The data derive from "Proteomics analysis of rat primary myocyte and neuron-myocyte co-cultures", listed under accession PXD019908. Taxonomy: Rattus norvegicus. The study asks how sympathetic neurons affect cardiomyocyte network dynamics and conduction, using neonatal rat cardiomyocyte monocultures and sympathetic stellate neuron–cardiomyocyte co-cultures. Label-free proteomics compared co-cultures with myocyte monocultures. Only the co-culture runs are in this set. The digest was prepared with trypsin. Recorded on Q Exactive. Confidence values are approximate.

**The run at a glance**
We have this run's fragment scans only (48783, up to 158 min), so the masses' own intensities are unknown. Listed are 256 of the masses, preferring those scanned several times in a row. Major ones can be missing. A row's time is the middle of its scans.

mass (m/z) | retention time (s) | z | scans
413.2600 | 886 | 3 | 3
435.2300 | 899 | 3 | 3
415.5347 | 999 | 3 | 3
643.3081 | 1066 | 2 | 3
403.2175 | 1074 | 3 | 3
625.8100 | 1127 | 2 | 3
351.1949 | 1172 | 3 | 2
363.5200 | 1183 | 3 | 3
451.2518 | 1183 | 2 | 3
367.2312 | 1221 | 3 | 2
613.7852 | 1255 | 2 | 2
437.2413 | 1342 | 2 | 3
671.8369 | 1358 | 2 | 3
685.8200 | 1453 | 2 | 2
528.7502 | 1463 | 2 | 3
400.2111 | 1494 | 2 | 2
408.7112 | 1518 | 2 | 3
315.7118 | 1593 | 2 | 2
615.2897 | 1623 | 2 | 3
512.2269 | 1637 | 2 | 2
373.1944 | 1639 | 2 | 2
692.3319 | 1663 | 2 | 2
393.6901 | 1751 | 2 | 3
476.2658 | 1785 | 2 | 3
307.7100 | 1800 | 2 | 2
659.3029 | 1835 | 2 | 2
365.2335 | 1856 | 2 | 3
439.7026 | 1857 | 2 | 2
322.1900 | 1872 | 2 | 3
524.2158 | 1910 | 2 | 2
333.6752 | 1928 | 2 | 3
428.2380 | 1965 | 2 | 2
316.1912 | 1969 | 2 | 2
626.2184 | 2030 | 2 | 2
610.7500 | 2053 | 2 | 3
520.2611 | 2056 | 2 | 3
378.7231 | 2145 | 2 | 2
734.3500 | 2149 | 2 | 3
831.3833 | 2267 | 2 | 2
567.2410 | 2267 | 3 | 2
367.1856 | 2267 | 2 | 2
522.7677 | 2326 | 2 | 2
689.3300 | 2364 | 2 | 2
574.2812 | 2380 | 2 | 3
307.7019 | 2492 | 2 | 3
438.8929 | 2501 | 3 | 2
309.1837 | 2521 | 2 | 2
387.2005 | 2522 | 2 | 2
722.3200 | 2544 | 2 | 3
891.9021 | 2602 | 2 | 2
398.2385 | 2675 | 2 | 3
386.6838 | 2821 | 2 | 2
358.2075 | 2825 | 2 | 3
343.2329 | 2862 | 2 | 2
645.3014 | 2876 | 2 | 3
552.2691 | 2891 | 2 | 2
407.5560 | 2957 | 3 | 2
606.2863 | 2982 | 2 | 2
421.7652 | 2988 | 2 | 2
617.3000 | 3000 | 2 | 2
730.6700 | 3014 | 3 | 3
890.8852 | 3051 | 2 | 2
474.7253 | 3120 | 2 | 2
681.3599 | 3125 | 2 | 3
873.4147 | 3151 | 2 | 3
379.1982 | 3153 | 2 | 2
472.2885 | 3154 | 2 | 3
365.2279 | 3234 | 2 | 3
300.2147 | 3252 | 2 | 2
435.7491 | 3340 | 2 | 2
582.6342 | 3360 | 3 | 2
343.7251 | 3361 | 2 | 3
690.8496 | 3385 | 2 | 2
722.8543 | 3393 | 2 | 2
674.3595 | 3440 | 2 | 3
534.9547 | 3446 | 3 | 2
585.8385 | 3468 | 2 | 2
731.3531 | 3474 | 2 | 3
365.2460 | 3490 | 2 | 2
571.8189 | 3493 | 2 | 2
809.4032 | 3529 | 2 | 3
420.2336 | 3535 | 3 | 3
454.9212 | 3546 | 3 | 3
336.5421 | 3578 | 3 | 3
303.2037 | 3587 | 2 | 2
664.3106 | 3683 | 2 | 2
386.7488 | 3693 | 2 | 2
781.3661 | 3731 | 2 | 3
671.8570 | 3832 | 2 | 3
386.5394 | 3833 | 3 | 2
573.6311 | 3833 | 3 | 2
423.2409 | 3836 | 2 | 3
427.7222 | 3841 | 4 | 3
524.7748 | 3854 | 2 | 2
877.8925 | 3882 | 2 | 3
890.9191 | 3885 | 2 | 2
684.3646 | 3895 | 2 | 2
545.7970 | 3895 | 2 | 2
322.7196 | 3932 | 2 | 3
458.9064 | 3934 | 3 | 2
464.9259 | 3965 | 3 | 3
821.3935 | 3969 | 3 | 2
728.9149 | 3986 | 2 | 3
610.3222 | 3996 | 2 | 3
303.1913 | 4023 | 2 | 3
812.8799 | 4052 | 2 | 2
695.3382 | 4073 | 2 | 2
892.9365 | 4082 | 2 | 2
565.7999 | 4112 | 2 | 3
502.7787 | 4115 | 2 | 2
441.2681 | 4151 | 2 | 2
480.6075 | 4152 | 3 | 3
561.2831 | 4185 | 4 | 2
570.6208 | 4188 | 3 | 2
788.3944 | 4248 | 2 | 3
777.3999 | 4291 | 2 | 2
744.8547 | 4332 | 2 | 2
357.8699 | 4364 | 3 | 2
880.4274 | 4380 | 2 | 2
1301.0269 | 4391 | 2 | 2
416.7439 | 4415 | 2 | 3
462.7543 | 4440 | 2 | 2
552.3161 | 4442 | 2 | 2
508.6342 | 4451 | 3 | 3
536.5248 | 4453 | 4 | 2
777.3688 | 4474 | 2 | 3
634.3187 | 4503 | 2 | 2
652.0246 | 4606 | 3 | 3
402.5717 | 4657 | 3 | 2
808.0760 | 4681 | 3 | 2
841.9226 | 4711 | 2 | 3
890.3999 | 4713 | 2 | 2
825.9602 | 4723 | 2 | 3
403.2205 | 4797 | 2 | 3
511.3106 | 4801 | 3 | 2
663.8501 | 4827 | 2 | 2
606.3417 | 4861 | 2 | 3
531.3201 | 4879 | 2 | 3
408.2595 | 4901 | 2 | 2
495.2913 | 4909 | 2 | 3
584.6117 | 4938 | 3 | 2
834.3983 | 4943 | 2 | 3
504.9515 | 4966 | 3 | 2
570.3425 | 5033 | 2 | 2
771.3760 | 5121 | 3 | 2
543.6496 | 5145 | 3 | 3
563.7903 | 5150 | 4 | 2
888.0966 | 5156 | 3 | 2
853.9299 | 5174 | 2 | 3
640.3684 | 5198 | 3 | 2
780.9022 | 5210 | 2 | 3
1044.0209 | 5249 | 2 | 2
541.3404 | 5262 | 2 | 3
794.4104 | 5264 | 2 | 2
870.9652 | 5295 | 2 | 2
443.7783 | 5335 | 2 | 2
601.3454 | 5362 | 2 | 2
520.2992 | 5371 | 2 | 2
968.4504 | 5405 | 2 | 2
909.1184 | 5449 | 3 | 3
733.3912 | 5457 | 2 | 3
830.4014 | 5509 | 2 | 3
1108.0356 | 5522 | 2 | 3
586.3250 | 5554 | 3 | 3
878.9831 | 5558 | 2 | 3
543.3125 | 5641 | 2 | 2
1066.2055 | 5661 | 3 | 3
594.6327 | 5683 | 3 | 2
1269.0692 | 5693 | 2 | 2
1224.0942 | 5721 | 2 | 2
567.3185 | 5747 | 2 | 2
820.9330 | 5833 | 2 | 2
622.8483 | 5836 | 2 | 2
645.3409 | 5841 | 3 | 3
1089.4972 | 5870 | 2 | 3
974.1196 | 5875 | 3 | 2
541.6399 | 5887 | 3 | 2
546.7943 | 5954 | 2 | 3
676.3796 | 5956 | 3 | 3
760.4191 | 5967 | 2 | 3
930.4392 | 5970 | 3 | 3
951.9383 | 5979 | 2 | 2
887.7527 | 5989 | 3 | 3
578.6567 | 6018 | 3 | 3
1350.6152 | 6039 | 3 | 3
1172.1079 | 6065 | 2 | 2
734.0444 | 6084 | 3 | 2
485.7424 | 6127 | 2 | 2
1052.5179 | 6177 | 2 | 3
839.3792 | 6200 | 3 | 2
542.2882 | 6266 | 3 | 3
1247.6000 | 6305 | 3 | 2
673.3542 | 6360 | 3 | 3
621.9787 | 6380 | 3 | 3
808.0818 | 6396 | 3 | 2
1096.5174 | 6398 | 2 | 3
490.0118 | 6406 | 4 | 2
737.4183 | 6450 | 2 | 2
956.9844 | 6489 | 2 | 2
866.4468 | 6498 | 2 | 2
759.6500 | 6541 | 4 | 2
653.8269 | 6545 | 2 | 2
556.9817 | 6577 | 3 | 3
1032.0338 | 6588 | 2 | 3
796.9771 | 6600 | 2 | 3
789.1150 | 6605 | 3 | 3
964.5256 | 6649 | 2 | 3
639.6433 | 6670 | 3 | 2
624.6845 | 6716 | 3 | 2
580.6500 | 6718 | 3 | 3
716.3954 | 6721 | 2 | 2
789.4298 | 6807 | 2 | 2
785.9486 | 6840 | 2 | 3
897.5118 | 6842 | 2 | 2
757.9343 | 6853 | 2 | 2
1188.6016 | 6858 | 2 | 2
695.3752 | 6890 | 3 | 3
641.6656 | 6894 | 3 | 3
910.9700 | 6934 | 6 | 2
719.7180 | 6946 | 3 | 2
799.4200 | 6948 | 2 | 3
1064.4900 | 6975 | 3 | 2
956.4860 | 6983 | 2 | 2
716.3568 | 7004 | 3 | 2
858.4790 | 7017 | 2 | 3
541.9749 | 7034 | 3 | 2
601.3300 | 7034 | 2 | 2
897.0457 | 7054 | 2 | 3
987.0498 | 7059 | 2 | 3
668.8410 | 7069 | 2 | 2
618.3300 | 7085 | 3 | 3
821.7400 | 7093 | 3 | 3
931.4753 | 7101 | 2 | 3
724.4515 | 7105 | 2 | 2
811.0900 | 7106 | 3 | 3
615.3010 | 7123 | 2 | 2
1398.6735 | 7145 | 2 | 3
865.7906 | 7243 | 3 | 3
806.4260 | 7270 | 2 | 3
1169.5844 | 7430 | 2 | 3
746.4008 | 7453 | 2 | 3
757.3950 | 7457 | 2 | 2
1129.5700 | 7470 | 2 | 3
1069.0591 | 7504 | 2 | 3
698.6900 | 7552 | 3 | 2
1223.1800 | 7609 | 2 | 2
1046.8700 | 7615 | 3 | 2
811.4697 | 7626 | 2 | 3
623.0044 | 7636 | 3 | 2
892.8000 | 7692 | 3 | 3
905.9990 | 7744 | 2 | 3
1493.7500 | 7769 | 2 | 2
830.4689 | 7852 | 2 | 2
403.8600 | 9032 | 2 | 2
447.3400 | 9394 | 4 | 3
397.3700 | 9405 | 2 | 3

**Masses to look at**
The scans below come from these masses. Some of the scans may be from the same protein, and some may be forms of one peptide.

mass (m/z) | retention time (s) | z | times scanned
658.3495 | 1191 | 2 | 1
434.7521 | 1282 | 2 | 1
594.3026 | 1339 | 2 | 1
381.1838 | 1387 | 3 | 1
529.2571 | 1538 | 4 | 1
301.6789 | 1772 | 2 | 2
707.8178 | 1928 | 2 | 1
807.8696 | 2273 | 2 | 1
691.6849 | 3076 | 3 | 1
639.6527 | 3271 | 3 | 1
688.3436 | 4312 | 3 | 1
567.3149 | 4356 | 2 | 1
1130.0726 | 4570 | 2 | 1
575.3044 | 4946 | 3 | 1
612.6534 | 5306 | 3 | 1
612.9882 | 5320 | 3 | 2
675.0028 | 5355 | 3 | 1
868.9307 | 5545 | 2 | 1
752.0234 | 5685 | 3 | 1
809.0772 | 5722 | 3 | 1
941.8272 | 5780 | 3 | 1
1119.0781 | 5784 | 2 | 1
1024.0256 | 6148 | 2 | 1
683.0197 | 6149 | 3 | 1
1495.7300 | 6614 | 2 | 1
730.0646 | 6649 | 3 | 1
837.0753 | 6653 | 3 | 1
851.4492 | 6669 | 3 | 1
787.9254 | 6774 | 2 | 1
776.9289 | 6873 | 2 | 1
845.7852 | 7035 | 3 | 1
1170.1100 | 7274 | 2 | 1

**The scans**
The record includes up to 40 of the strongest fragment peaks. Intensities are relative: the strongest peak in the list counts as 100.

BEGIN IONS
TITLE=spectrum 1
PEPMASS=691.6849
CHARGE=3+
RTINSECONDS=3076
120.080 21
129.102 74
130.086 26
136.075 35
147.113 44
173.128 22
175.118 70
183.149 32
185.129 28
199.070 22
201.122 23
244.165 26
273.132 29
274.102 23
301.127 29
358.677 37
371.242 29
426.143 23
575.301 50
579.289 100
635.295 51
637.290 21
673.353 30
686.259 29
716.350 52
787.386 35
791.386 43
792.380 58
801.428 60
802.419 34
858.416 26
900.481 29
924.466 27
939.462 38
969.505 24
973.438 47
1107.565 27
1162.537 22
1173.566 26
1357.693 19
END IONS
Assignment: RISQTSQVSIDAAHGYSPR
Posterior probability: 99%
Identified fragments:
| m/z | ion |
|---|---|
| 175.118 | y1 |
| 579.289 | y5 |
| 716.350 | y6 |
| 358.677 | y6^2+ |
| 787.386 | y7 |
| 858.416 | y8 |
| 973.438 | y9 |
| 1173.566 | y11 |
| 673.353 | b6 |
| 801.428 | b7 |
| 900.481 | b8 |
| 1357.693 | b13 |
| 969.505 | b9-H2O |
| 173.128 | int. IS-CO |
| 201.122 | int. IS |
| 136.075 | imm. Y |

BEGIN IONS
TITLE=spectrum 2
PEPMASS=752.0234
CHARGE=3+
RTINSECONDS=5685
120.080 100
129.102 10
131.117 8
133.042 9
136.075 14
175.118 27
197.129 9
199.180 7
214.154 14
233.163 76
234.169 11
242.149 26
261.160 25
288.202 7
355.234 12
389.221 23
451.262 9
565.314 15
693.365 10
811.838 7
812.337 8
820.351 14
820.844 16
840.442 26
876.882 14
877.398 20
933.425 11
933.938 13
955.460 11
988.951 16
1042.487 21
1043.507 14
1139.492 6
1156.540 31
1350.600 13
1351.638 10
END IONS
Assignment: FLQLLC[Carbamidomethyl]EGHNSDFQNYLR
Posterior probability: 99%
Identified fragments:
| m/z | ion |
|---|---|
| 175.118 | y1 |
| 288.202 | y2 |
| 451.262 | y3 |
| 565.314 | y4 |
| 693.365 | y5 |
| 840.442 | y6 |
| 955.460 | y7 |
| 1042.487 | y8 |
| 1156.540 | y9 |
| 1350.600 | y11 |
| 820.351 | y13^2+ |
| 876.882 | y14^2+ |
| 933.425 | y15^2+ |
| 261.160 | b2 |
| 389.221 | b3 |
| 1139.492 | y9-NH3 |
| 811.838 | y13-NH3^2+ |
| 988.951 | y16-NH3^2+ |
| 233.163 | a2 |
| 214.154 | int. LQ-CO |
| 242.149 | int. LQ |
| 355.234 | int. LQL |
| 120.080 | imm. F |
| 133.042 | imm. C(cam) |
| 136.075 | imm. Y |
| 812.337 | y13-NH3^2+ isotope |

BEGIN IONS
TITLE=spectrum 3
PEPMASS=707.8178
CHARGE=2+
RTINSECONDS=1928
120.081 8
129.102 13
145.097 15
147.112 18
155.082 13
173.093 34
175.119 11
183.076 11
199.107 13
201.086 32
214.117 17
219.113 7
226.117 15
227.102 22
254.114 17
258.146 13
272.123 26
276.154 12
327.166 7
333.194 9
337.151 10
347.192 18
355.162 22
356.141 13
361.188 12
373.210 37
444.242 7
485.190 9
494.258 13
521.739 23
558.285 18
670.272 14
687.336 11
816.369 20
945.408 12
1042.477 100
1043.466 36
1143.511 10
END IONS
Assignment: EAATPEEEGGAPEK
Posterior probability: 99%
Identified fragments:
| m/z | ion |
|---|---|
| 147.112 | y1 |
| 276.154 | y2 |
| 373.210 | y3 |
| 444.242 | y4 |
| 558.285 | y6 |
| 816.369 | y8 |
| 945.408 | y9 |
| 521.739 | y10^2+ |
| 1143.511 | y11 |
| 201.086 | b2 |
| 272.123 | b3 |
| 129.102 | y1-H2O |
| 258.146 | y2-H2O |
| 183.076 | b2-H2O |
| 254.114 | b3-H2O |
| 355.162 | b4-H2O |
| 173.093 | a2 |
| 199.107 | int. TP |
| 226.117 | int. GAP |
| 227.102 | int. PE |
| 356.141 | int. PEE |

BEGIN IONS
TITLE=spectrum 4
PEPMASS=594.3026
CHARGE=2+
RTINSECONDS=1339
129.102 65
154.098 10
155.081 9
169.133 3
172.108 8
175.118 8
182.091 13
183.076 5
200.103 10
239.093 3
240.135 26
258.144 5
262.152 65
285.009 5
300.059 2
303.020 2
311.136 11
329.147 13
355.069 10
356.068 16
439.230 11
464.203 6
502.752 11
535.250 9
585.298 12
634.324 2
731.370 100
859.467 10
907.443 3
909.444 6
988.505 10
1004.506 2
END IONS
Assignment: QAEKPVASDSR
Posterior probability: 99%
Identified fragments:
| m/z | ion |
|---|---|
| 175.118 | y1 |
| 262.152 | y2 |
| 464.203 | y4 |
| 535.250 | y5 |
| 634.324 | y6 |
| 731.370 | y7 |
| 859.467 | y8 |
| 988.505 | y9 |
| 200.103 | b2 |
| 329.147 | b3 |
| 182.091 | b2-H2O |
| 183.076 | b2-NH3 |
| 311.136 | b3-H2O |
| 439.230 | b4-H2O |
| 909.444 | b9-NH3 |
| 172.108 | a2 |
| 585.298 | parent-H2O^2+ |
| 240.135 | int. EK-H2O |
| 258.144 | int. EK |

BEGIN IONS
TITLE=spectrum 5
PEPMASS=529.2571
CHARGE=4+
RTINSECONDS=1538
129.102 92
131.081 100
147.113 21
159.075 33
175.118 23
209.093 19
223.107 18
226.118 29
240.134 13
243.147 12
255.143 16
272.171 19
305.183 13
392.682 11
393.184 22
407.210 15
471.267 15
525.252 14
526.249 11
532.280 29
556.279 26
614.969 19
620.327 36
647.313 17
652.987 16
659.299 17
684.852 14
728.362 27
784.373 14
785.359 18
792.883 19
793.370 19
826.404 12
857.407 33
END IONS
Assignment: SANKEESEKERPEEQAPR
Posterior probability: 99%
Identified fragments:
| m/z | ion |
|---|---|
| 175.118 | y1 |
| 272.171 | y2 |
| 471.267 | y4 |
| 826.404 | y7 |
| 556.279 | y9^2+ |
| 620.327 | y10^2+ |
| 684.852 | y11^2+ |
| 728.362 | y12^2+ |
| 792.883 | y13^2+ |
| 857.407 | y14^2+ |
| 159.075 | b2 |
| 659.299 | b6 |
| 647.313 | b17^3+ |
| 255.143 | y2-NH3 |
| 784.373 | y13-NH3^2+ |
| 131.081 | a2 |
| 243.147 | int. NK |

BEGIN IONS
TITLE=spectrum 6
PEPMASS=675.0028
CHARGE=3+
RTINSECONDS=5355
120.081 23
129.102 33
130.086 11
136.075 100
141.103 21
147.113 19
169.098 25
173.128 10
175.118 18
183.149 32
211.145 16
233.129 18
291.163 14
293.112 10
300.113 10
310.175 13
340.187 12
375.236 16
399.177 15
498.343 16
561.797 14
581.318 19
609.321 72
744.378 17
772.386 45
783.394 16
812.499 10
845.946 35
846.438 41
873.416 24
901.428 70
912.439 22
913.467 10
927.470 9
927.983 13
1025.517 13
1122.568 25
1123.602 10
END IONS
Assignment: C[Pyro-carbamidomethyl]RVPIYEPLEMDKVYK
Posterior probability: 75%
Identified fragments:
| m/z | ion |
|---|---|
| 147.113 | y1 |
| 310.175 | y2 |
| 783.394 | y6 |
| 912.439 | y7 |
| 1025.517 | y8 |
| 1122.568 | y9 |
| 561.797 | y9^2+ |
| 300.113 | b2 |
| 399.177 | b3 |
| 609.321 | b5 |
| 772.386 | b6 |
| 901.428 | b7 |
| 129.102 | y1-H2O |
| 130.086 | y1-NH3 |
| 581.318 | a5 |
| 183.149 | int. PI-CO |
| 211.145 | int. PI |
| 293.112 | int. YE |
| 340.187 | int. EPL |
| 136.075 | imm. Y |

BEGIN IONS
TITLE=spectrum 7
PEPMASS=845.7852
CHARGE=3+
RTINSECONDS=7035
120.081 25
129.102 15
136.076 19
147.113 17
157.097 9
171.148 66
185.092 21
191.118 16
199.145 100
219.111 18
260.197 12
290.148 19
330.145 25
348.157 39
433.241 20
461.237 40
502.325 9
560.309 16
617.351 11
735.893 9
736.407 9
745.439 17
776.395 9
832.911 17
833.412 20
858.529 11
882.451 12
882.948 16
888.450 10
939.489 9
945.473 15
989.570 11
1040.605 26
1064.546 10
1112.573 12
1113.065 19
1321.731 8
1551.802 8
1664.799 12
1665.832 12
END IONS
Assignment: VVLPSYLVNGGDGFQMIKDELLK
Posterior probability: 99%
Identified fragments:
| m/z | ion |
|---|---|
| 147.113 | y1 |
| 260.197 | y2 |
| 502.325 | y4 |
| 617.351 | y5 |
| 745.439 | y6 |
| 858.529 | y7 |
| 989.570 | y8 |
| 1321.731 | y11 |
| 832.911 | y15^2+ |
| 882.451 | y16^2+ |
| 1112.573 | y20^2+ |
| 199.145 | b2 |
| 129.102 | y1-H2O |
| 171.148 | a2 |
| 157.097 | int. PS-CO |
| 185.092 | int. PS |
| 330.145 | int. PSY-H2O |
| 348.157 | int. PSY |
| 461.237 | int. LPSY |
| 560.309 | int. PSYLV |
| 120.081 | imm. F |
| 136.076 | imm. Y |
| 833.412 | y15^2+ isotope |
| 882.948 | y16^2+ isotope |

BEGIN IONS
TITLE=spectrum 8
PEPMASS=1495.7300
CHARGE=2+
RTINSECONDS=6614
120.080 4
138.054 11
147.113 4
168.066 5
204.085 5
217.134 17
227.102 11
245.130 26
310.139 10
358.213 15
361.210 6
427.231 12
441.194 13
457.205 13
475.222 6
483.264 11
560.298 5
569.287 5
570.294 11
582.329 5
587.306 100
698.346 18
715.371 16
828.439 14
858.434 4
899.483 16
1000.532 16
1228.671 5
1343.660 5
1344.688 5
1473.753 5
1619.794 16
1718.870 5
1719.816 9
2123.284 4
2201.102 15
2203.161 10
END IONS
Assignment: ETPFLSNPGTNLVFEDEVTALQPEVDK via the M+1 peak
Posterior probability: 65%
Close rivals: ETPFLSN[Deamidated]PGTNLVFEDEVTALQPEVDK [20%]
Identified fragments for the first candidate:
| m/z | ion |
|---|---|
| 147.113 | y1 |
| 361.210 | y3 |
| 587.306 | y5 |
| 715.371 | y6 |
| 828.439 | y7 |
| 899.483 | y8 |
| 1000.532 | y9 |
| 1343.660 | y12 |
| 1619.794 | y14 |
| 1718.870 | y15 |
| 2201.102 | y20 |
| 475.222 | b4 |
| 569.287 | y5-H2O |
| 698.346 | y6-NH3 |
| 310.139 | b3-H2O |
| 457.205 | b4-H2O |
| 570.294 | b5-H2O |
| 217.134 | int. PF-CO |
| 227.102 | int. PE |
| 245.130 | int. PF |
| 358.213 | int. PFL |
| 582.329 | int. PGTNLV |
| 120.080 | imm. F |

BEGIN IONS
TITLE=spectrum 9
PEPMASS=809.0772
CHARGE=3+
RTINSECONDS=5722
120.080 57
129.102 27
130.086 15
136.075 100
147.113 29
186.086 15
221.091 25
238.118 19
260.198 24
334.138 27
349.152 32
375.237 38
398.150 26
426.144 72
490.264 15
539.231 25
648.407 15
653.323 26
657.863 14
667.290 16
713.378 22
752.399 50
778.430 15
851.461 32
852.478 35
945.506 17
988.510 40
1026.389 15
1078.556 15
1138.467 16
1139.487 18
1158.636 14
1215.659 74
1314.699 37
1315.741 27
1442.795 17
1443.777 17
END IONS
Assignment: YGQSTGEFLQVGGIHVVYDISR
Posterior probability: 99%
Identified fragments:
| m/z | ion |
|---|---|
| 375.237 | y3 |
| 490.264 | y4 |
| 653.323 | y5 |
| 752.399 | y6 |
| 851.461 | y7 |
| 988.510 | y8 |
| 1158.636 | y10 |
| 1215.659 | y11 |
| 1314.699 | y12 |
| 657.863 | y12^2+ |
| 1442.795 | y13 |
| 778.430 | y14^2+ |
| 221.091 | b2 |
| 349.152 | b3 |
| 713.378 | y13-NH3^2+ |
| 186.086 | int. GQ |
| 334.138 | int. GEF |
| 120.080 | imm. F |
| 136.075 | imm. Y |

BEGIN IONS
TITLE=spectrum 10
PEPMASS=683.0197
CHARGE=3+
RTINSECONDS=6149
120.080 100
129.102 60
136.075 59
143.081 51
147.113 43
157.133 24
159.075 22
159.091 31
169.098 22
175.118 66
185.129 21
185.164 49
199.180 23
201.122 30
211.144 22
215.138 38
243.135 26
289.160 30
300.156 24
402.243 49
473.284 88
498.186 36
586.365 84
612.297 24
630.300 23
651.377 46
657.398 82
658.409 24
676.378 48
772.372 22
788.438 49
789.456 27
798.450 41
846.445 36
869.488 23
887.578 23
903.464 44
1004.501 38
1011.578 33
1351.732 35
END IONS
Assignment: AAASLDTAALSATDMALALNR
Posterior probability: 99%
Identified fragments:
| m/z | ion |
|---|---|
| 175.118 | y1 |
| 289.160 | y2 |
| 402.243 | y3 |
| 473.284 | y4 |
| 586.365 | y5 |
| 657.398 | y6 |
| 788.438 | y7 |
| 903.464 | y8 |
| 1004.501 | y9 |
| 143.081 | b2 |
| 630.300 | b7 |
| 772.372 | b9 |
| 612.297 | b7-H2O |
| 157.133 | int. AL-CO |
| 159.075 | int. AS |
| 185.129 | int. AL |
| 201.122 | int. SL |

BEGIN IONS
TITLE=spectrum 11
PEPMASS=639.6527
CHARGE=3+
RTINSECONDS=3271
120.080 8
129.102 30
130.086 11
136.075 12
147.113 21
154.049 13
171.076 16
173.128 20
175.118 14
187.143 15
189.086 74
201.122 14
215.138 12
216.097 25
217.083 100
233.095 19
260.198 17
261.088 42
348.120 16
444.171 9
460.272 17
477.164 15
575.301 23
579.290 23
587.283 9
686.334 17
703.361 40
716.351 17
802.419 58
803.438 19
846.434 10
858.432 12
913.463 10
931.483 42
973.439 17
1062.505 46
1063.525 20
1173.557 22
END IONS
Relative to scan 1, the neutral mass is about 156.10 Da lighter. Recurring here: scan 1's y1, y5, y6, y8, y9 and y11.
Assignment: ISQTSQVSIDAAHGYSPR
Posterior probability: 90%
Identified fragments:
| m/z | ion |
|---|---|
| 175.118 | y1 |
| 579.290 | y5 |
| 716.351 | y6 |
| 858.432 | y8 |
| 973.439 | y9 |
| 1173.557 | y11 |
| 587.283 | y11^2+ |
| 201.122 | b2 |
| 173.128 | a2 |
| 136.075 | imm. Y |
Probably mixed in: SEMEVQDAELK, 2+, precursor 639.80. Ions: y1 147.113, b2 217.083, y2 260.198, b3 348.120, y4 460.272, b4 477.164, y5 575.301, y6 703.361, y9 1062.505

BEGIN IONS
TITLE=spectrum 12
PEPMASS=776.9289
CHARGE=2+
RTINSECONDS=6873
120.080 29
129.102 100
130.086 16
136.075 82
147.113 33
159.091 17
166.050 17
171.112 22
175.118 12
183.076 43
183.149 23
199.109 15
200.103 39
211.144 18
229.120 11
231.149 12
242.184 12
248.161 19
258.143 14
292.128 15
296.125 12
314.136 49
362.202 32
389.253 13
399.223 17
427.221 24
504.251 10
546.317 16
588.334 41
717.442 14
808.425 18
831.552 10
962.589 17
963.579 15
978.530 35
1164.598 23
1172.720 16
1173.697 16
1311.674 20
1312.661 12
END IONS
Assignment: KLFWGIFDALSQK
Posterior probability: 99%
Identified fragments:
| m/z | ion |
|---|---|
| 147.113 | y1 |
| 362.202 | y3 |
| 546.317 | y5 |
| 808.425 | y7 |
| 978.530 | y9 |
| 1164.598 | y10 |
| 1311.674 | y11 |
| 242.184 | b2 |
| 389.253 | b3 |
| 129.102 | y1-H2O |
| 130.086 | y1-NH3 |
| 258.143 | y2-NH3 |
| 120.080 | imm. F |
| 159.091 | imm. W |

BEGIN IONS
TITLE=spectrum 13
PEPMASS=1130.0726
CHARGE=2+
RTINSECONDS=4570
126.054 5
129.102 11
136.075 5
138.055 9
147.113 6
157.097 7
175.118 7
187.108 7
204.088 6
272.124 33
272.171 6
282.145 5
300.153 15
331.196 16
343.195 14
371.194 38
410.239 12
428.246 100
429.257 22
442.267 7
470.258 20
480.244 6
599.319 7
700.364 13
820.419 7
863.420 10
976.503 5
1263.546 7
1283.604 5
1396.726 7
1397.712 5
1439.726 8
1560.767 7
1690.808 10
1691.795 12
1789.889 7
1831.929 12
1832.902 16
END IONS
Assignment: GVDVVVGGHTNTFLYTGNPPSK
Posterior probability: 99%
Identified fragments:
| m/z | ion |
|---|---|
| 147.113 | y1 |
| 331.196 | y3 |
| 428.246 | y4 |
| 599.319 | y6 |
| 700.364 | y7 |
| 863.420 | y8 |
| 976.503 | y9 |
| 1439.726 | y13 |
| 1690.808 | y16 |
| 1789.889 | y17 |
| 157.097 | b2 |
| 272.124 | b3 |
| 371.194 | b4 |
| 470.258 | b5 |
| 820.419 | b9 |
| 1396.726 | b14 |
| 1831.929 | b18 |
| 410.239 | y4-H2O |
| 129.102 | a2 |
| 442.267 | a5 |
| 282.145 | int. PPS |
| 136.075 | imm. Y |

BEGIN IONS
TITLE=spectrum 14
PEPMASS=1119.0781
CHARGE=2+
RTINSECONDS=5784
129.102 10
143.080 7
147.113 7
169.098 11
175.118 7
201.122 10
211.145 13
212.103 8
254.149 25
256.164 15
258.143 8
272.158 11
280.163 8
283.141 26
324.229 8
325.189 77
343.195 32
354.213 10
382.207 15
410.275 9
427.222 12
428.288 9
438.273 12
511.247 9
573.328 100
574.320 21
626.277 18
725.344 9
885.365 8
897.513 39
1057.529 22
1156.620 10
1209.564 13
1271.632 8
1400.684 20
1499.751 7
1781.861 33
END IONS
Assignment: AALSLPANVEDVC[Carbamidomethyl]PNIPSLEK
Posterior probability: 99%
Identified fragments:
| m/z | ion |
|---|---|
| 147.113 | y1 |
| 573.328 | y5 |
| 897.513 | y8 |
| 1057.529 | y9 |
| 1156.620 | y10 |
| 1271.632 | y11 |
| 1400.684 | y12 |
| 1499.751 | y13 |
| 1781.861 | y16 |
| 143.080 | b2 |
| 256.164 | b3 |
| 343.195 | b4 |
| 129.102 | y1-H2O |
| 258.143 | y2-H2O |
| 325.189 | b4-H2O |
| 438.273 | b5-H2O |
| 169.098 | int. PA |
| 201.122 | int. LS |
| 211.145 | int. LP |
| 212.103 | int. PN |
| 283.141 | int. PAN |
| 382.207 | int. PANV |
| 427.222 | int. PSLE |
| 626.277 | int. PANVED |

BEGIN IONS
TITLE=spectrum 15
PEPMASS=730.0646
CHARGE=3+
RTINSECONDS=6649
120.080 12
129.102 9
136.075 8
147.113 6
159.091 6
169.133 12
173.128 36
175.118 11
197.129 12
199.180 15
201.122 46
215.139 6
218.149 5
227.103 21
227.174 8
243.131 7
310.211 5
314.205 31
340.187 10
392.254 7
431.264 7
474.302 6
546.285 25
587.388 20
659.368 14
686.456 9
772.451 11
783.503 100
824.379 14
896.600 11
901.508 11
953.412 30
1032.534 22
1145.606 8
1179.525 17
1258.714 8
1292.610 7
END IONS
Assignment: VEHESLEEPELLPVILSVR
Posterior probability: 99%
Identified fragments:
| m/z | ion |
|---|---|
| 175.118 | y1 |
| 474.302 | y4 |
| 587.388 | y5 |
| 686.456 | y6 |
| 783.503 | y7 |
| 392.254 | y7^2+ |
| 896.600 | y8 |
| 824.379 | b7 |
| 953.412 | b8 |
| 1179.525 | b10 |
| 1292.610 | b11 |
| 201.122 | a2 |
| 169.133 | int. PV-CO |
| 197.129 | int. PV |
| 199.180 | int. LL-CO |
| 227.103 | int. EP |
| 227.174 | int. LL |
| 310.211 | int. LPV |
| 340.187 | int. PEL |

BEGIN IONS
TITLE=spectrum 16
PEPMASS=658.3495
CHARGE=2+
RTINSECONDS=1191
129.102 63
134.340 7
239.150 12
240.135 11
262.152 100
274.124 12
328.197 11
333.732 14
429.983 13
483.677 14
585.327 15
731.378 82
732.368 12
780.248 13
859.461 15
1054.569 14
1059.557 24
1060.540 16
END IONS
Against scan 4, this peptide measures about 128.09 Da heavier. Recurring here: scan 4's y2, y7 and y8. Shifted by that mass: that scan's b2 to 328.197 (b3 here).
Assignment: KQAEKPVASDSR
Posterior probability: 90%
Identified fragments:
| m/z | ion |
|---|---|
| 262.152 | y2 |
| 731.378 | y7 |
| 859.461 | y8 |
| 1059.557 | y10 |
| 328.197 | b3 |
| 585.327 | b5 |
| 1054.569 | b10 |
| 239.150 | b2-H2O |
| 240.135 | b2-NH3 |

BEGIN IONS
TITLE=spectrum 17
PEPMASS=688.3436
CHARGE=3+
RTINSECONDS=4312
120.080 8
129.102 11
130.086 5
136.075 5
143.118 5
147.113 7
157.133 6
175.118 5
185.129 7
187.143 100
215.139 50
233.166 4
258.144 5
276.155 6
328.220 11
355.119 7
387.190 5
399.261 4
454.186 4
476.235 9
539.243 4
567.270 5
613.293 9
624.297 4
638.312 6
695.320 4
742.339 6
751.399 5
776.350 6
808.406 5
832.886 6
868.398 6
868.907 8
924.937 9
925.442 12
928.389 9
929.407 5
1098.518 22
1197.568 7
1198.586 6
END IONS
Assignment: TLLALGC[Carbamidomethyl]HVGIADEHAEEK
Posterior probability: 99%
Identified fragments:
| m/z | ion |
|---|---|
| 147.113 | y1 |
| 276.155 | y2 |
| 476.235 | y4 |
| 613.293 | y5 |
| 742.339 | y6 |
| 928.389 | y8 |
| 1098.518 | y10 |
| 1197.568 | y11 |
| 776.350 | y14^2+ |
| 832.886 | y15^2+ |
| 868.398 | y16^2+ |
| 924.937 | y17^2+ |
| 215.139 | b2 |
| 328.220 | b3 |
| 399.261 | b4 |
| 129.102 | y1-H2O |
| 130.086 | y1-NH3 |
| 258.144 | y2-H2O |
| 387.190 | y3-H2O |
| 187.143 | a2 |
| 157.133 | int. LA-CO |
| 185.129 | int. LA |
| 355.119 | int. GC[Carbamidomethyl]H |
| 454.186 | int. GC[Carbamidomethyl]HV |
| 868.907 | y16^2+ isotope |
| 925.442 | y17^2+ isotope |

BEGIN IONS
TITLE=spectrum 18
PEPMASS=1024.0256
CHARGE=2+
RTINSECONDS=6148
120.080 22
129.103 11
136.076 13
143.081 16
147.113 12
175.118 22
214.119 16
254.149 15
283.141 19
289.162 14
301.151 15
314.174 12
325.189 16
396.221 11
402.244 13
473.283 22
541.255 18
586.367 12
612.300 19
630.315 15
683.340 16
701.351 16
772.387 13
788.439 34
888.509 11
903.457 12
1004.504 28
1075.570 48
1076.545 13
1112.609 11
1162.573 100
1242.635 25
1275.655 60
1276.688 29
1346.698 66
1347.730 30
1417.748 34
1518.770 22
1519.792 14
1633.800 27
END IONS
The same neutral mass as scan 10, in a different charge state and at about the same time. The peaks in common include that scan's y1, y2, y3, y4, y5, y7, y8 and y9.
Assignment: AAASLDTAALSATDMALALNR
Posterior probability: 99%
Identified fragments:
| m/z | ion |
|---|---|
| 175.118 | y1 |
| 289.162 | y2 |
| 402.244 | y3 |
| 473.283 | y4 |
| 586.367 | y5 |
| 788.439 | y7 |
| 903.457 | y8 |
| 1004.504 | y9 |
| 1075.570 | y10 |
| 1162.573 | y11 |
| 1275.655 | y12 |
| 1346.698 | y13 |
| 1417.748 | y14 |
| 1518.770 | y15 |
| 1633.800 | y16 |
| 143.081 | b2 |
| 214.119 | b3 |
| 301.151 | b4 |
| 630.315 | b7 |
| 701.351 | b8 |
| 772.387 | b9 |
| 283.141 | b4-H2O |
| 396.221 | b5-H2O |
| 612.300 | b7-H2O |
| 683.340 | b8-H2O |

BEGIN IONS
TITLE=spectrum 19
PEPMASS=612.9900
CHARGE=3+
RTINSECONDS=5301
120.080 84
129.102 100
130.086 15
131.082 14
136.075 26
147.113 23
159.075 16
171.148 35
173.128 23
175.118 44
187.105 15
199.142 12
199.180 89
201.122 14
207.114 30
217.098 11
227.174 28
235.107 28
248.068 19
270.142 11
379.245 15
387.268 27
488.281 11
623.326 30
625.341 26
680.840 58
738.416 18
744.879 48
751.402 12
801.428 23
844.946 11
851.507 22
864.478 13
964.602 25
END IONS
Assignment: FSLKDTEEEVRDVIR via the M+1 peak
Posterior probability: 99%
Identified fragments:
| m/z | ion |
|---|---|
| 175.118 | y1 |
| 387.268 | y3 |
| 623.326 | y10^2+ |
| 680.840 | y11^2+ |
| 744.879 | y12^2+ |
| 801.428 | y13^2+ |
| 844.946 | y14^2+ |
| 235.107 | b2 |
| 217.098 | b2-H2O |
| 207.114 | a2 |
| 173.128 | int. SL-CO |
| 201.122 | int. SL |
| 120.080 | imm. F |

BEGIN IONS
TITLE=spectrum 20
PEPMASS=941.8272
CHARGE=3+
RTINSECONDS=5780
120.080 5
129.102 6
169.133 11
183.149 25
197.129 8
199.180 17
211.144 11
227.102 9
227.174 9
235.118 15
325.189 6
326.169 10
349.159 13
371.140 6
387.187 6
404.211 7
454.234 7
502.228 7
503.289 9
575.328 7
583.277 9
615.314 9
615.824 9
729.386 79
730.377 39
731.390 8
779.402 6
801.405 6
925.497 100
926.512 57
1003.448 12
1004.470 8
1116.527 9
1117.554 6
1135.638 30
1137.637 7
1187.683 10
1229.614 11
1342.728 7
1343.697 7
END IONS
Assignment: LIPHNPNAGLSDLMTNPIPVPEVQEK
Posterior probability: 90%
Identified fragments:
| m/z | ion |
|---|---|
| 404.211 | y3 |
| 503.289 | y4 |
| 729.386 | y6 |
| 925.497 | y8 |
| 1135.638 | y10 |
| 227.174 | b2 |
| 575.328 | b5 |
| 1229.614 | b12 |
| 615.314 | b12^2+ |
| 1342.728 | b13 |
| 129.102 | y1-H2O |
| 387.187 | y3-NH3 |
| 779.402 | b15-NH3^2+ |
| 199.180 | a2 |
| 169.133 | int. PV-CO |
| 183.149 | int. IP-CO |
| 197.129 | int. PV |
| 211.144 | int. IP |
| 227.102 | int. PE |
| 235.118 | int. PH |
| 326.169 | int. VPE |
| 349.159 | int. PHN |

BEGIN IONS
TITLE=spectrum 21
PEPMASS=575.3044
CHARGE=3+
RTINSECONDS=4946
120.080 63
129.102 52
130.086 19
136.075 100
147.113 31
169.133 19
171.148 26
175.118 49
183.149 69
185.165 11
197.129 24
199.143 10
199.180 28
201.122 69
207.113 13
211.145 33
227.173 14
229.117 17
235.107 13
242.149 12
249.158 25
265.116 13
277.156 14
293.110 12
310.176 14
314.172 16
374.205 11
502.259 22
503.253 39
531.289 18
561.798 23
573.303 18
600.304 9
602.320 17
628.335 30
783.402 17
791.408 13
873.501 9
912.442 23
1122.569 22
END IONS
Assignment: VPIYEPLEMDKVYK
Posterior probability: 90%
Identified fragments:
| m/z | ion |
|---|---|
| 147.113 | y1 |
| 310.176 | y2 |
| 783.402 | y6 |
| 912.442 | y7 |
| 561.798 | y9^2+ |
| 197.129 | b2 |
| 602.320 | b5 |
| 129.102 | y1-H2O |
| 130.086 | y1-NH3 |
| 169.133 | a2 |
| 374.205 | int. PIY |
| 503.253 | int. PIYE |
| 600.304 | int. PIYEP |
| 136.075 | imm. Y |

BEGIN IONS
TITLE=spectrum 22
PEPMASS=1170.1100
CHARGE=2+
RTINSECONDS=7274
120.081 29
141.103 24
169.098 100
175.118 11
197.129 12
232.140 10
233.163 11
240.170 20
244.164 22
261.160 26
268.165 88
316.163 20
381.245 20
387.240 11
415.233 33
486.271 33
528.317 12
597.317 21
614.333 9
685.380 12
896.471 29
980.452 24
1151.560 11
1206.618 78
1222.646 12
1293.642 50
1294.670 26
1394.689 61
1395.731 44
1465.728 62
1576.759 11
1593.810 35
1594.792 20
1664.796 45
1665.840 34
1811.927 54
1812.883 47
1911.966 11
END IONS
Assignment: LFPAVFAQATSPNVFQFELGR
Posterior probability: 99%
Identified fragments:
| m/z | ion |
|---|---|
| 175.118 | y1 |
| 232.140 | y2 |
| 896.471 | y7 |
| 1206.618 | y10 |
| 1293.642 | y11 |
| 1394.689 | y12 |
| 1465.728 | y13 |
| 1593.810 | y14 |
| 1811.927 | y16 |
| 261.160 | b2 |
| 528.317 | b5 |
| 1576.759 | y14-NH3 |
| 233.163 | a2 |
| 141.103 | int. PA-CO |
| 169.098 | int. PA |
| 268.165 | int. PAV |
| 316.163 | int. FPA |
| 415.233 | int. FPAV |
| 486.271 | int. PAVFA |
| 120.081 | imm. F |

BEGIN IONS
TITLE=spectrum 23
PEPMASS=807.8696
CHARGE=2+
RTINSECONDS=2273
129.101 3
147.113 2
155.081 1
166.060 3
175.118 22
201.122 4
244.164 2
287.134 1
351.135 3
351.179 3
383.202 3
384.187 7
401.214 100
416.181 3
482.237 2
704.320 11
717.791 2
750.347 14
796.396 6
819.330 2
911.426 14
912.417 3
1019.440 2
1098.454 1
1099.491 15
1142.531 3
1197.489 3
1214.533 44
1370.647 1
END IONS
Assignment: DLPNRAEDTSDPER
Posterior probability: 99%
Identified fragments:
| m/z | ion |
|---|---|
| 175.118 | y1 |
| 401.214 | y3 |
| 704.320 | y6 |
| 1019.440 | y9 |
| 750.347 | y13^2+ |
| 796.396 | b7 |
| 911.426 | b8 |
| 1099.491 | b10 |
| 1214.533 | b11 |
| 287.134 | y2-NH3 |
| 383.202 | y3-H2O |
| 384.187 | y3-NH3 |
| 1197.489 | b11-NH3 |
| 201.122 | a2 |

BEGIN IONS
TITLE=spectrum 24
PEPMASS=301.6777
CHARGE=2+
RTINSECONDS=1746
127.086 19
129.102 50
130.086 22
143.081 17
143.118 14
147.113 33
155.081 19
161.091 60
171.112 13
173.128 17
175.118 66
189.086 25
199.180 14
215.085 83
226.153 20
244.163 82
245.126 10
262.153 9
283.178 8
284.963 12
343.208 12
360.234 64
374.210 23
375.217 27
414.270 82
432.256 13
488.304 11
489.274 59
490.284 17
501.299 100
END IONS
Assignment: IGLASAA
Posterior probability: 55%
Identified fragments:
| m/z | ion |
|---|---|
| 161.091 | y2 |
| 489.274 | y6 |
| 171.112 | b2 |
| 143.081 | y2-H2O |
| 143.118 | a2 |

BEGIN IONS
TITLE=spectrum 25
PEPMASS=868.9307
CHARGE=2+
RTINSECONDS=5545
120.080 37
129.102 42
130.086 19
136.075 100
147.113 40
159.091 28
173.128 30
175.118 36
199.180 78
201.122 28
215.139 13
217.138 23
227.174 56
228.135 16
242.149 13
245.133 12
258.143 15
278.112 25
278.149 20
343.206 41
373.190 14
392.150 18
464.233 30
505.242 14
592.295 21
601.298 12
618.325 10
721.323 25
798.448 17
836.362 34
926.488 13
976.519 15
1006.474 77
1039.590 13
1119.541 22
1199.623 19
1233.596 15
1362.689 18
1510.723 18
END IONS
Assignment: IIYNNLGIDEGAWMK
Posterior probability: 99%
Identified fragments:
| m/z | ion |
|---|---|
| 147.113 | y1 |
| 278.149 | y2 |
| 464.233 | y3 |
| 592.295 | y5 |
| 721.323 | y6 |
| 836.362 | y7 |
| 1006.474 | y9 |
| 1119.541 | y10 |
| 1233.596 | y11 |
| 1510.723 | y13 |
| 227.174 | b2 |
| 618.325 | b5 |
| 129.102 | y1-H2O |
| 130.086 | y1-NH3 |
| 601.298 | b5-NH3 |
| 199.180 | a2 |
| 228.135 | int. NL |
| 278.112 | int. YN |
| 505.242 | int. IYNN |
| 136.075 | imm. Y |
| 159.091 | imm. W |

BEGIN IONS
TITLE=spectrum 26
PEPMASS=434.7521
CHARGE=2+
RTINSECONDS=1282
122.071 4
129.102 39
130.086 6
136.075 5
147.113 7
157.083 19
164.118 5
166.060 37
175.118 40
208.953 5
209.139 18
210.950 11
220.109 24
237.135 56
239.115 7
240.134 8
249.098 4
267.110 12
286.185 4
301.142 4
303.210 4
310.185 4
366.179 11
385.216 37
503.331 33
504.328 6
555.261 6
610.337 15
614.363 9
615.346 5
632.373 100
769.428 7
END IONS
Assignment: VHESIKR
Posterior probability: 98%
Identified fragments:
| m/z | ion |
|---|---|
| 175.118 | y1 |
| 303.210 | y2 |
| 503.331 | y4 |
| 632.373 | y5 |
| 769.428 | y6 |
| 385.216 | y6^2+ |
| 237.135 | b2 |
| 366.179 | b3 |
| 286.185 | y2-NH3 |
| 614.363 | y5-H2O |
| 615.346 | y5-NH3 |
| 209.139 | a2 |
| 239.115 | int. HE-CO |
| 249.098 | int. HE-H2O |
| 267.110 | int. HE |

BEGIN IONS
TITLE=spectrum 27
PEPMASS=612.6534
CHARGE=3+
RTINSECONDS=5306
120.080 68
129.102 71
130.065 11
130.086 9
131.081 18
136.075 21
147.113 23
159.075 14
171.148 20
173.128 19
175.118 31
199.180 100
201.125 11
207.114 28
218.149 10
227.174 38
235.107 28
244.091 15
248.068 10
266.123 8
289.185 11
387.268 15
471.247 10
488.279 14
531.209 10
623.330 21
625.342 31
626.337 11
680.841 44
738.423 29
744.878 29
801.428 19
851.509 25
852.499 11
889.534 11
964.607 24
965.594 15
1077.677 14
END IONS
Assignment: FSLKDTEEEVRDVIR
Posterior probability: 90%
Identified fragments:
| m/z | ion |
|---|---|
| 175.118 | y1 |
| 387.268 | y3 |
| 623.330 | y10^2+ |
| 680.841 | y11^2+ |
| 744.878 | y12^2+ |
| 801.428 | y13^2+ |
| 235.107 | b2 |
| 207.114 | a2 |
| 120.080 | imm. F |

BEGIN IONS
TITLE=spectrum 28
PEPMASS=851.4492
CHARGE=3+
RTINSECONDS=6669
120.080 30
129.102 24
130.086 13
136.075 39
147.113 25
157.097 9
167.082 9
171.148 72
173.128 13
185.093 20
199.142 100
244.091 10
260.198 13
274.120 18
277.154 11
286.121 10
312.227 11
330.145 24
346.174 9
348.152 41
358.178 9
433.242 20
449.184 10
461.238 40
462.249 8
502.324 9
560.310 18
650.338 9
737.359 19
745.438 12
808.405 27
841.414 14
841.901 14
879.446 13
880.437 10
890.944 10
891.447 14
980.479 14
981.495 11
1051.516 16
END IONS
Relative to scan 7, the neutral mass is about 16.99 Da heavier. Shared peaks include scan 7's b2, y1, y2, y4 and y6. Moved by the same mass, divided by the ion's charge: scan 7's y15^2+ to 841.414, y16^2+ to 890.944.
Assignment: VVLPSYLVN[Deamidated]GGDGFQM[Oxidation]IKDELLK
Posterior probability: 85%
Identified fragments:
| m/z | ion |
|---|---|
| 147.113 | y1 |
| 260.198 | y2 |
| 502.324 | y4 |
| 745.438 | y6 |
| 841.414 | y15^2+ |
| 890.944 | y16^2+ |
| 199.142 | b2 |
| 312.227 | b3 |
| 129.102 | y1-H2O |
| 130.086 | y1-NH3 |
| 171.148 | a2 |
| 157.097 | int. PS-CO |
| 167.082 | int. PS-H2O |
| 185.093 | int. PS |
| 277.154 | int. YL |
| 461.238 | int. LPSY |
| 560.310 | int. PSYLV |
| 120.080 | imm. F |
| 136.075 | imm. Y |
| 891.447 | y16^2+ isotope |

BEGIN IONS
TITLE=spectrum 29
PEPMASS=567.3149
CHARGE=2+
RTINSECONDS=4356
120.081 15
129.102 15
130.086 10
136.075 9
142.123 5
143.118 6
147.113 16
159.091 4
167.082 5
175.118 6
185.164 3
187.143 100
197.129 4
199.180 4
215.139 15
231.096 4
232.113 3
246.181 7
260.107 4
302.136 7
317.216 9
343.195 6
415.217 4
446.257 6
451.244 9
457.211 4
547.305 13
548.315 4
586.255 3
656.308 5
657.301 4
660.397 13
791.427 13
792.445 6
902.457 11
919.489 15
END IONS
Assignment: TIQMLTEAVK
Posterior probability: 99%
Identified fragments:
| m/z | ion |
|---|---|
| 147.113 | y1 |
| 246.181 | y2 |
| 317.216 | y3 |
| 446.257 | y4 |
| 547.305 | y5 |
| 660.397 | y6 |
| 791.427 | y7 |
| 919.489 | y8 |
| 215.139 | b2 |
| 343.195 | b3 |
| 129.102 | y1-H2O |
| 130.086 | y1-NH3 |
| 902.457 | y8-NH3 |
| 451.244 | y8-H2O^2+ |
| 197.129 | b2-H2O |
| 457.211 | b4-NH3 |
| 187.143 | a2 |
| 231.096 | int. TE |
| 260.107 | int. QM |
| 302.136 | int. TEA |
| 415.217 | int. LTEA |

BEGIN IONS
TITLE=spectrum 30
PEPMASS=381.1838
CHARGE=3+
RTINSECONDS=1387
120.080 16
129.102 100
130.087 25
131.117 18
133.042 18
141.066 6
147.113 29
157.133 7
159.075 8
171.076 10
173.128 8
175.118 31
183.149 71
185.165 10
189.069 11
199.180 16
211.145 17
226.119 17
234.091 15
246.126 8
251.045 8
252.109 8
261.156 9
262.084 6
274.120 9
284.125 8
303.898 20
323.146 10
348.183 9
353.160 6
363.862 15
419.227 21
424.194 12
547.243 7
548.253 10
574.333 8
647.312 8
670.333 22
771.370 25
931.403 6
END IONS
Assignment: PLC[Carbamidomethyl]TGGHASNK
Posterior probability: 99%
Identified fragments:
| m/z | ion |
|---|---|
| 147.113 | y1 |
| 261.156 | y2 |
| 348.183 | y3 |
| 419.227 | y4 |
| 670.333 | y7 |
| 771.370 | y8 |
| 931.403 | y9 |
| 211.145 | b2 |
| 129.102 | y1-H2O |
| 130.087 | y1-NH3 |
| 353.160 | b3-H2O |
| 183.149 | a2 |
| 252.109 | int. GGH |
| 323.146 | int. GGHA |
| 133.042 | imm. C(cam) |

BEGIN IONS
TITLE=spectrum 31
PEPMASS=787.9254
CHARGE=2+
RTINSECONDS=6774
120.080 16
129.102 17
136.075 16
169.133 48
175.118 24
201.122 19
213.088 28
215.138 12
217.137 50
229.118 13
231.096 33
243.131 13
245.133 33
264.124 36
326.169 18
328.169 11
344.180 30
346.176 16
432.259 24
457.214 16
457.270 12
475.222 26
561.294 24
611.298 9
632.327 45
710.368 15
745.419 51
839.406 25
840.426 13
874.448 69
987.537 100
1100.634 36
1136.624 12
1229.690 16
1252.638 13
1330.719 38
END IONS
Assignment: LMTEIIELAESGIR
Posterior probability: 99%
Identified fragments:
| m/z | ion |
|---|---|
| 175.118 | y1 |
| 432.259 | y4 |
| 561.294 | y5 |
| 632.327 | y6 |
| 745.419 | y7 |
| 874.448 | y8 |
| 987.537 | y9 |
| 1100.634 | y10 |
| 1229.690 | y11 |
| 1330.719 | y12 |
| 245.133 | b2 |
| 346.176 | b3 |
| 475.222 | b4 |
| 328.169 | b3-H2O |
| 457.214 | b4-H2O |
| 217.137 | a2 |
| 213.088 | int. TE-H2O |
| 215.138 | int. EI-CO |
| 231.096 | int. TE |
| 243.131 | int. EI |
| 326.169 | int. TEI-H2O |
| 344.180 | int. TEI |

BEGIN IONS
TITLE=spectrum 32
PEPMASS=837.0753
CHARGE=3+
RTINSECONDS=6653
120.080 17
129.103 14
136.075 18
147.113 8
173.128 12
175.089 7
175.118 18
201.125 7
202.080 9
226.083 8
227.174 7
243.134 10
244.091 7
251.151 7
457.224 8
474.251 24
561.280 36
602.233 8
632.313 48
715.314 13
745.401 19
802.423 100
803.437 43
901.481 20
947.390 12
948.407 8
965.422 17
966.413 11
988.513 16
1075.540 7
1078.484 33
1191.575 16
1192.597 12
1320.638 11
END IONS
Assignment: AMFDHLSYLLENSSVGLASPAMR
Posterior probability: 99%
Identified fragments:
| m/z | ion |
|---|---|
| 175.118 | y1 |
| 474.251 | y4 |
| 561.280 | y5 |
| 632.313 | y6 |
| 745.401 | y7 |
| 802.423 | y8 |
| 901.481 | y9 |
| 988.513 | y10 |
| 1075.540 | y11 |
| 602.233 | b5 |
| 715.314 | b6 |
| 965.422 | b8 |
| 1078.484 | b9 |
| 1191.575 | b10 |
| 1320.638 | b11 |
| 457.224 | y4-NH3 |
| 947.390 | b8-H2O |
| 175.089 | a2 |
| 202.080 | int. NS |
| 226.083 | int. EN-H2O |
| 227.174 | int. LL |
| 243.134 | int. LE |
| 244.091 | int. EN |
| 120.080 | imm. F |
| 136.075 | imm. Y |

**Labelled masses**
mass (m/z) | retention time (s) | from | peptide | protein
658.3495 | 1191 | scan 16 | KQAEKPVASDSR | Ryr2
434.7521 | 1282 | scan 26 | VHESIKR | Ryr2
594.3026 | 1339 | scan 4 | QAEKPVASDSR | Ryr2
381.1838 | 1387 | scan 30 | PLC[Carbamidomethyl]TGGHASNK | Ryr2
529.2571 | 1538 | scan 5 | SANKEESEKERPEEQAPR | Ryr2
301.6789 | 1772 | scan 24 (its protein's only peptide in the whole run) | IGLASAA (uncertain) | Pga3, if the peptide is right (rests on one peptide)
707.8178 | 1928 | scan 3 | EAATPEEEGGAPEK | Ryr2
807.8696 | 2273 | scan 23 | DLPNRAEDTSDPER | Ryr2
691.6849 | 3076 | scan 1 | RISQTSQVSIDAAHGYSPR | Ryr2
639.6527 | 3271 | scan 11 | ISQTSQVSIDAAHGYSPR | Ryr2
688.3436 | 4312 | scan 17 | TLLALGC[Carbamidomethyl]HVGIADEHAEEK | Ryr2
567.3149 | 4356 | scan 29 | TIQMLTEAVK | Ryr2
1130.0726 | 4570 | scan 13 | GVDVVVGGHTNTFLYTGNPPSK | Nt5e
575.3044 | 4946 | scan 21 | VPIYEPLEMDKVYK | Nt5e
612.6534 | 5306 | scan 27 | FSLKDTEEEVRDVIR | Ryr2
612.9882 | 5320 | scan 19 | FSLKDTEEEVRDVIR via the M+1 peak | Ryr2
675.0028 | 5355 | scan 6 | C[Pyro-carbamidomethyl]RVPIYEPLEMDKVYK (uncertain) | Nt5e, if the peptide is right
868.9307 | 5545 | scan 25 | IIYNNLGIDEGAWMK | Ryr2
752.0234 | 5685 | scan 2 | FLQLLC[Carbamidomethyl]EGHNSDFQNYLR | Ryr2
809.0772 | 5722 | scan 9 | YGQSTGEFLQVGGIHVVYDISR | Nt5e
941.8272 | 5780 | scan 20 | LIPHNPNAGLSDLMTNPIPVPEVQEK | Ryr2
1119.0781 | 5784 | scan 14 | AALSLPANVEDVC[Carbamidomethyl]PNIPSLEK | Ryr2
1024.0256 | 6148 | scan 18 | AAASLDTAALSATDMALALNR | Ryr2
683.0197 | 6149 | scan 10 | AAASLDTAALSATDMALALNR | Ryr2
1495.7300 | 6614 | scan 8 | ETPFLSNPGTNLVFEDEVTALQPEVDK via the M+1 peak (uncertain) | Nt5e
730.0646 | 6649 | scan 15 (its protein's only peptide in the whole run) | VEHESLEEPELLPVILSVR | Nectin2 (rests on one peptide)
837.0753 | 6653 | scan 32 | AMFDHLSYLLENSSVGLASPAMR | Ryr2
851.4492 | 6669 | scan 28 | VVLPSYLVN[Deamidated]GGDGFQM[Oxidation]IKDELLK | Nt5e
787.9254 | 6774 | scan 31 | LMTEIIELAESGIR | Ryr2
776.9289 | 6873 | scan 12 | KLFWGIFDALSQK | Ryr2
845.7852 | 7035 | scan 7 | VVLPSYLVNGGDGFQMIKDELLK | Nt5e
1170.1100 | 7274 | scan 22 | LFPAVFAQATSPNVFQFELGR | Ryr2

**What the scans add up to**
- Scans 1, 2, 3, 4, 5, 10, 11, 12, 14, 16, 17, 18, 19, 20, 22, 23, 25, 26, 27, 29, 30, 31 and 32: 21 peptides of Ryanodine receptor 2 (Ryr2, B0LPN4). These scans cover residues 935-953, 1469-1475, 1533-1553, 1785-1794, 1847-1860, 2034-2045, 2205-2227, 2490-2510, 2635-2647, 2798-2816, 2981-2991, 3185-3219, 3275-3289, 3488-3502, 3525-3538, 3830-3847, 4203-4220 and 4381-4406 of its 4955 residues.
- Scans 7, 8, 9, 13, 21 and 28: 5 peptides of 5'-nucleotidase (Nt5e, P21588). These scans cover residues 182-208, 237-258, 444-465 and 483-519 of its 576 residues. Scan 6 may belong here too.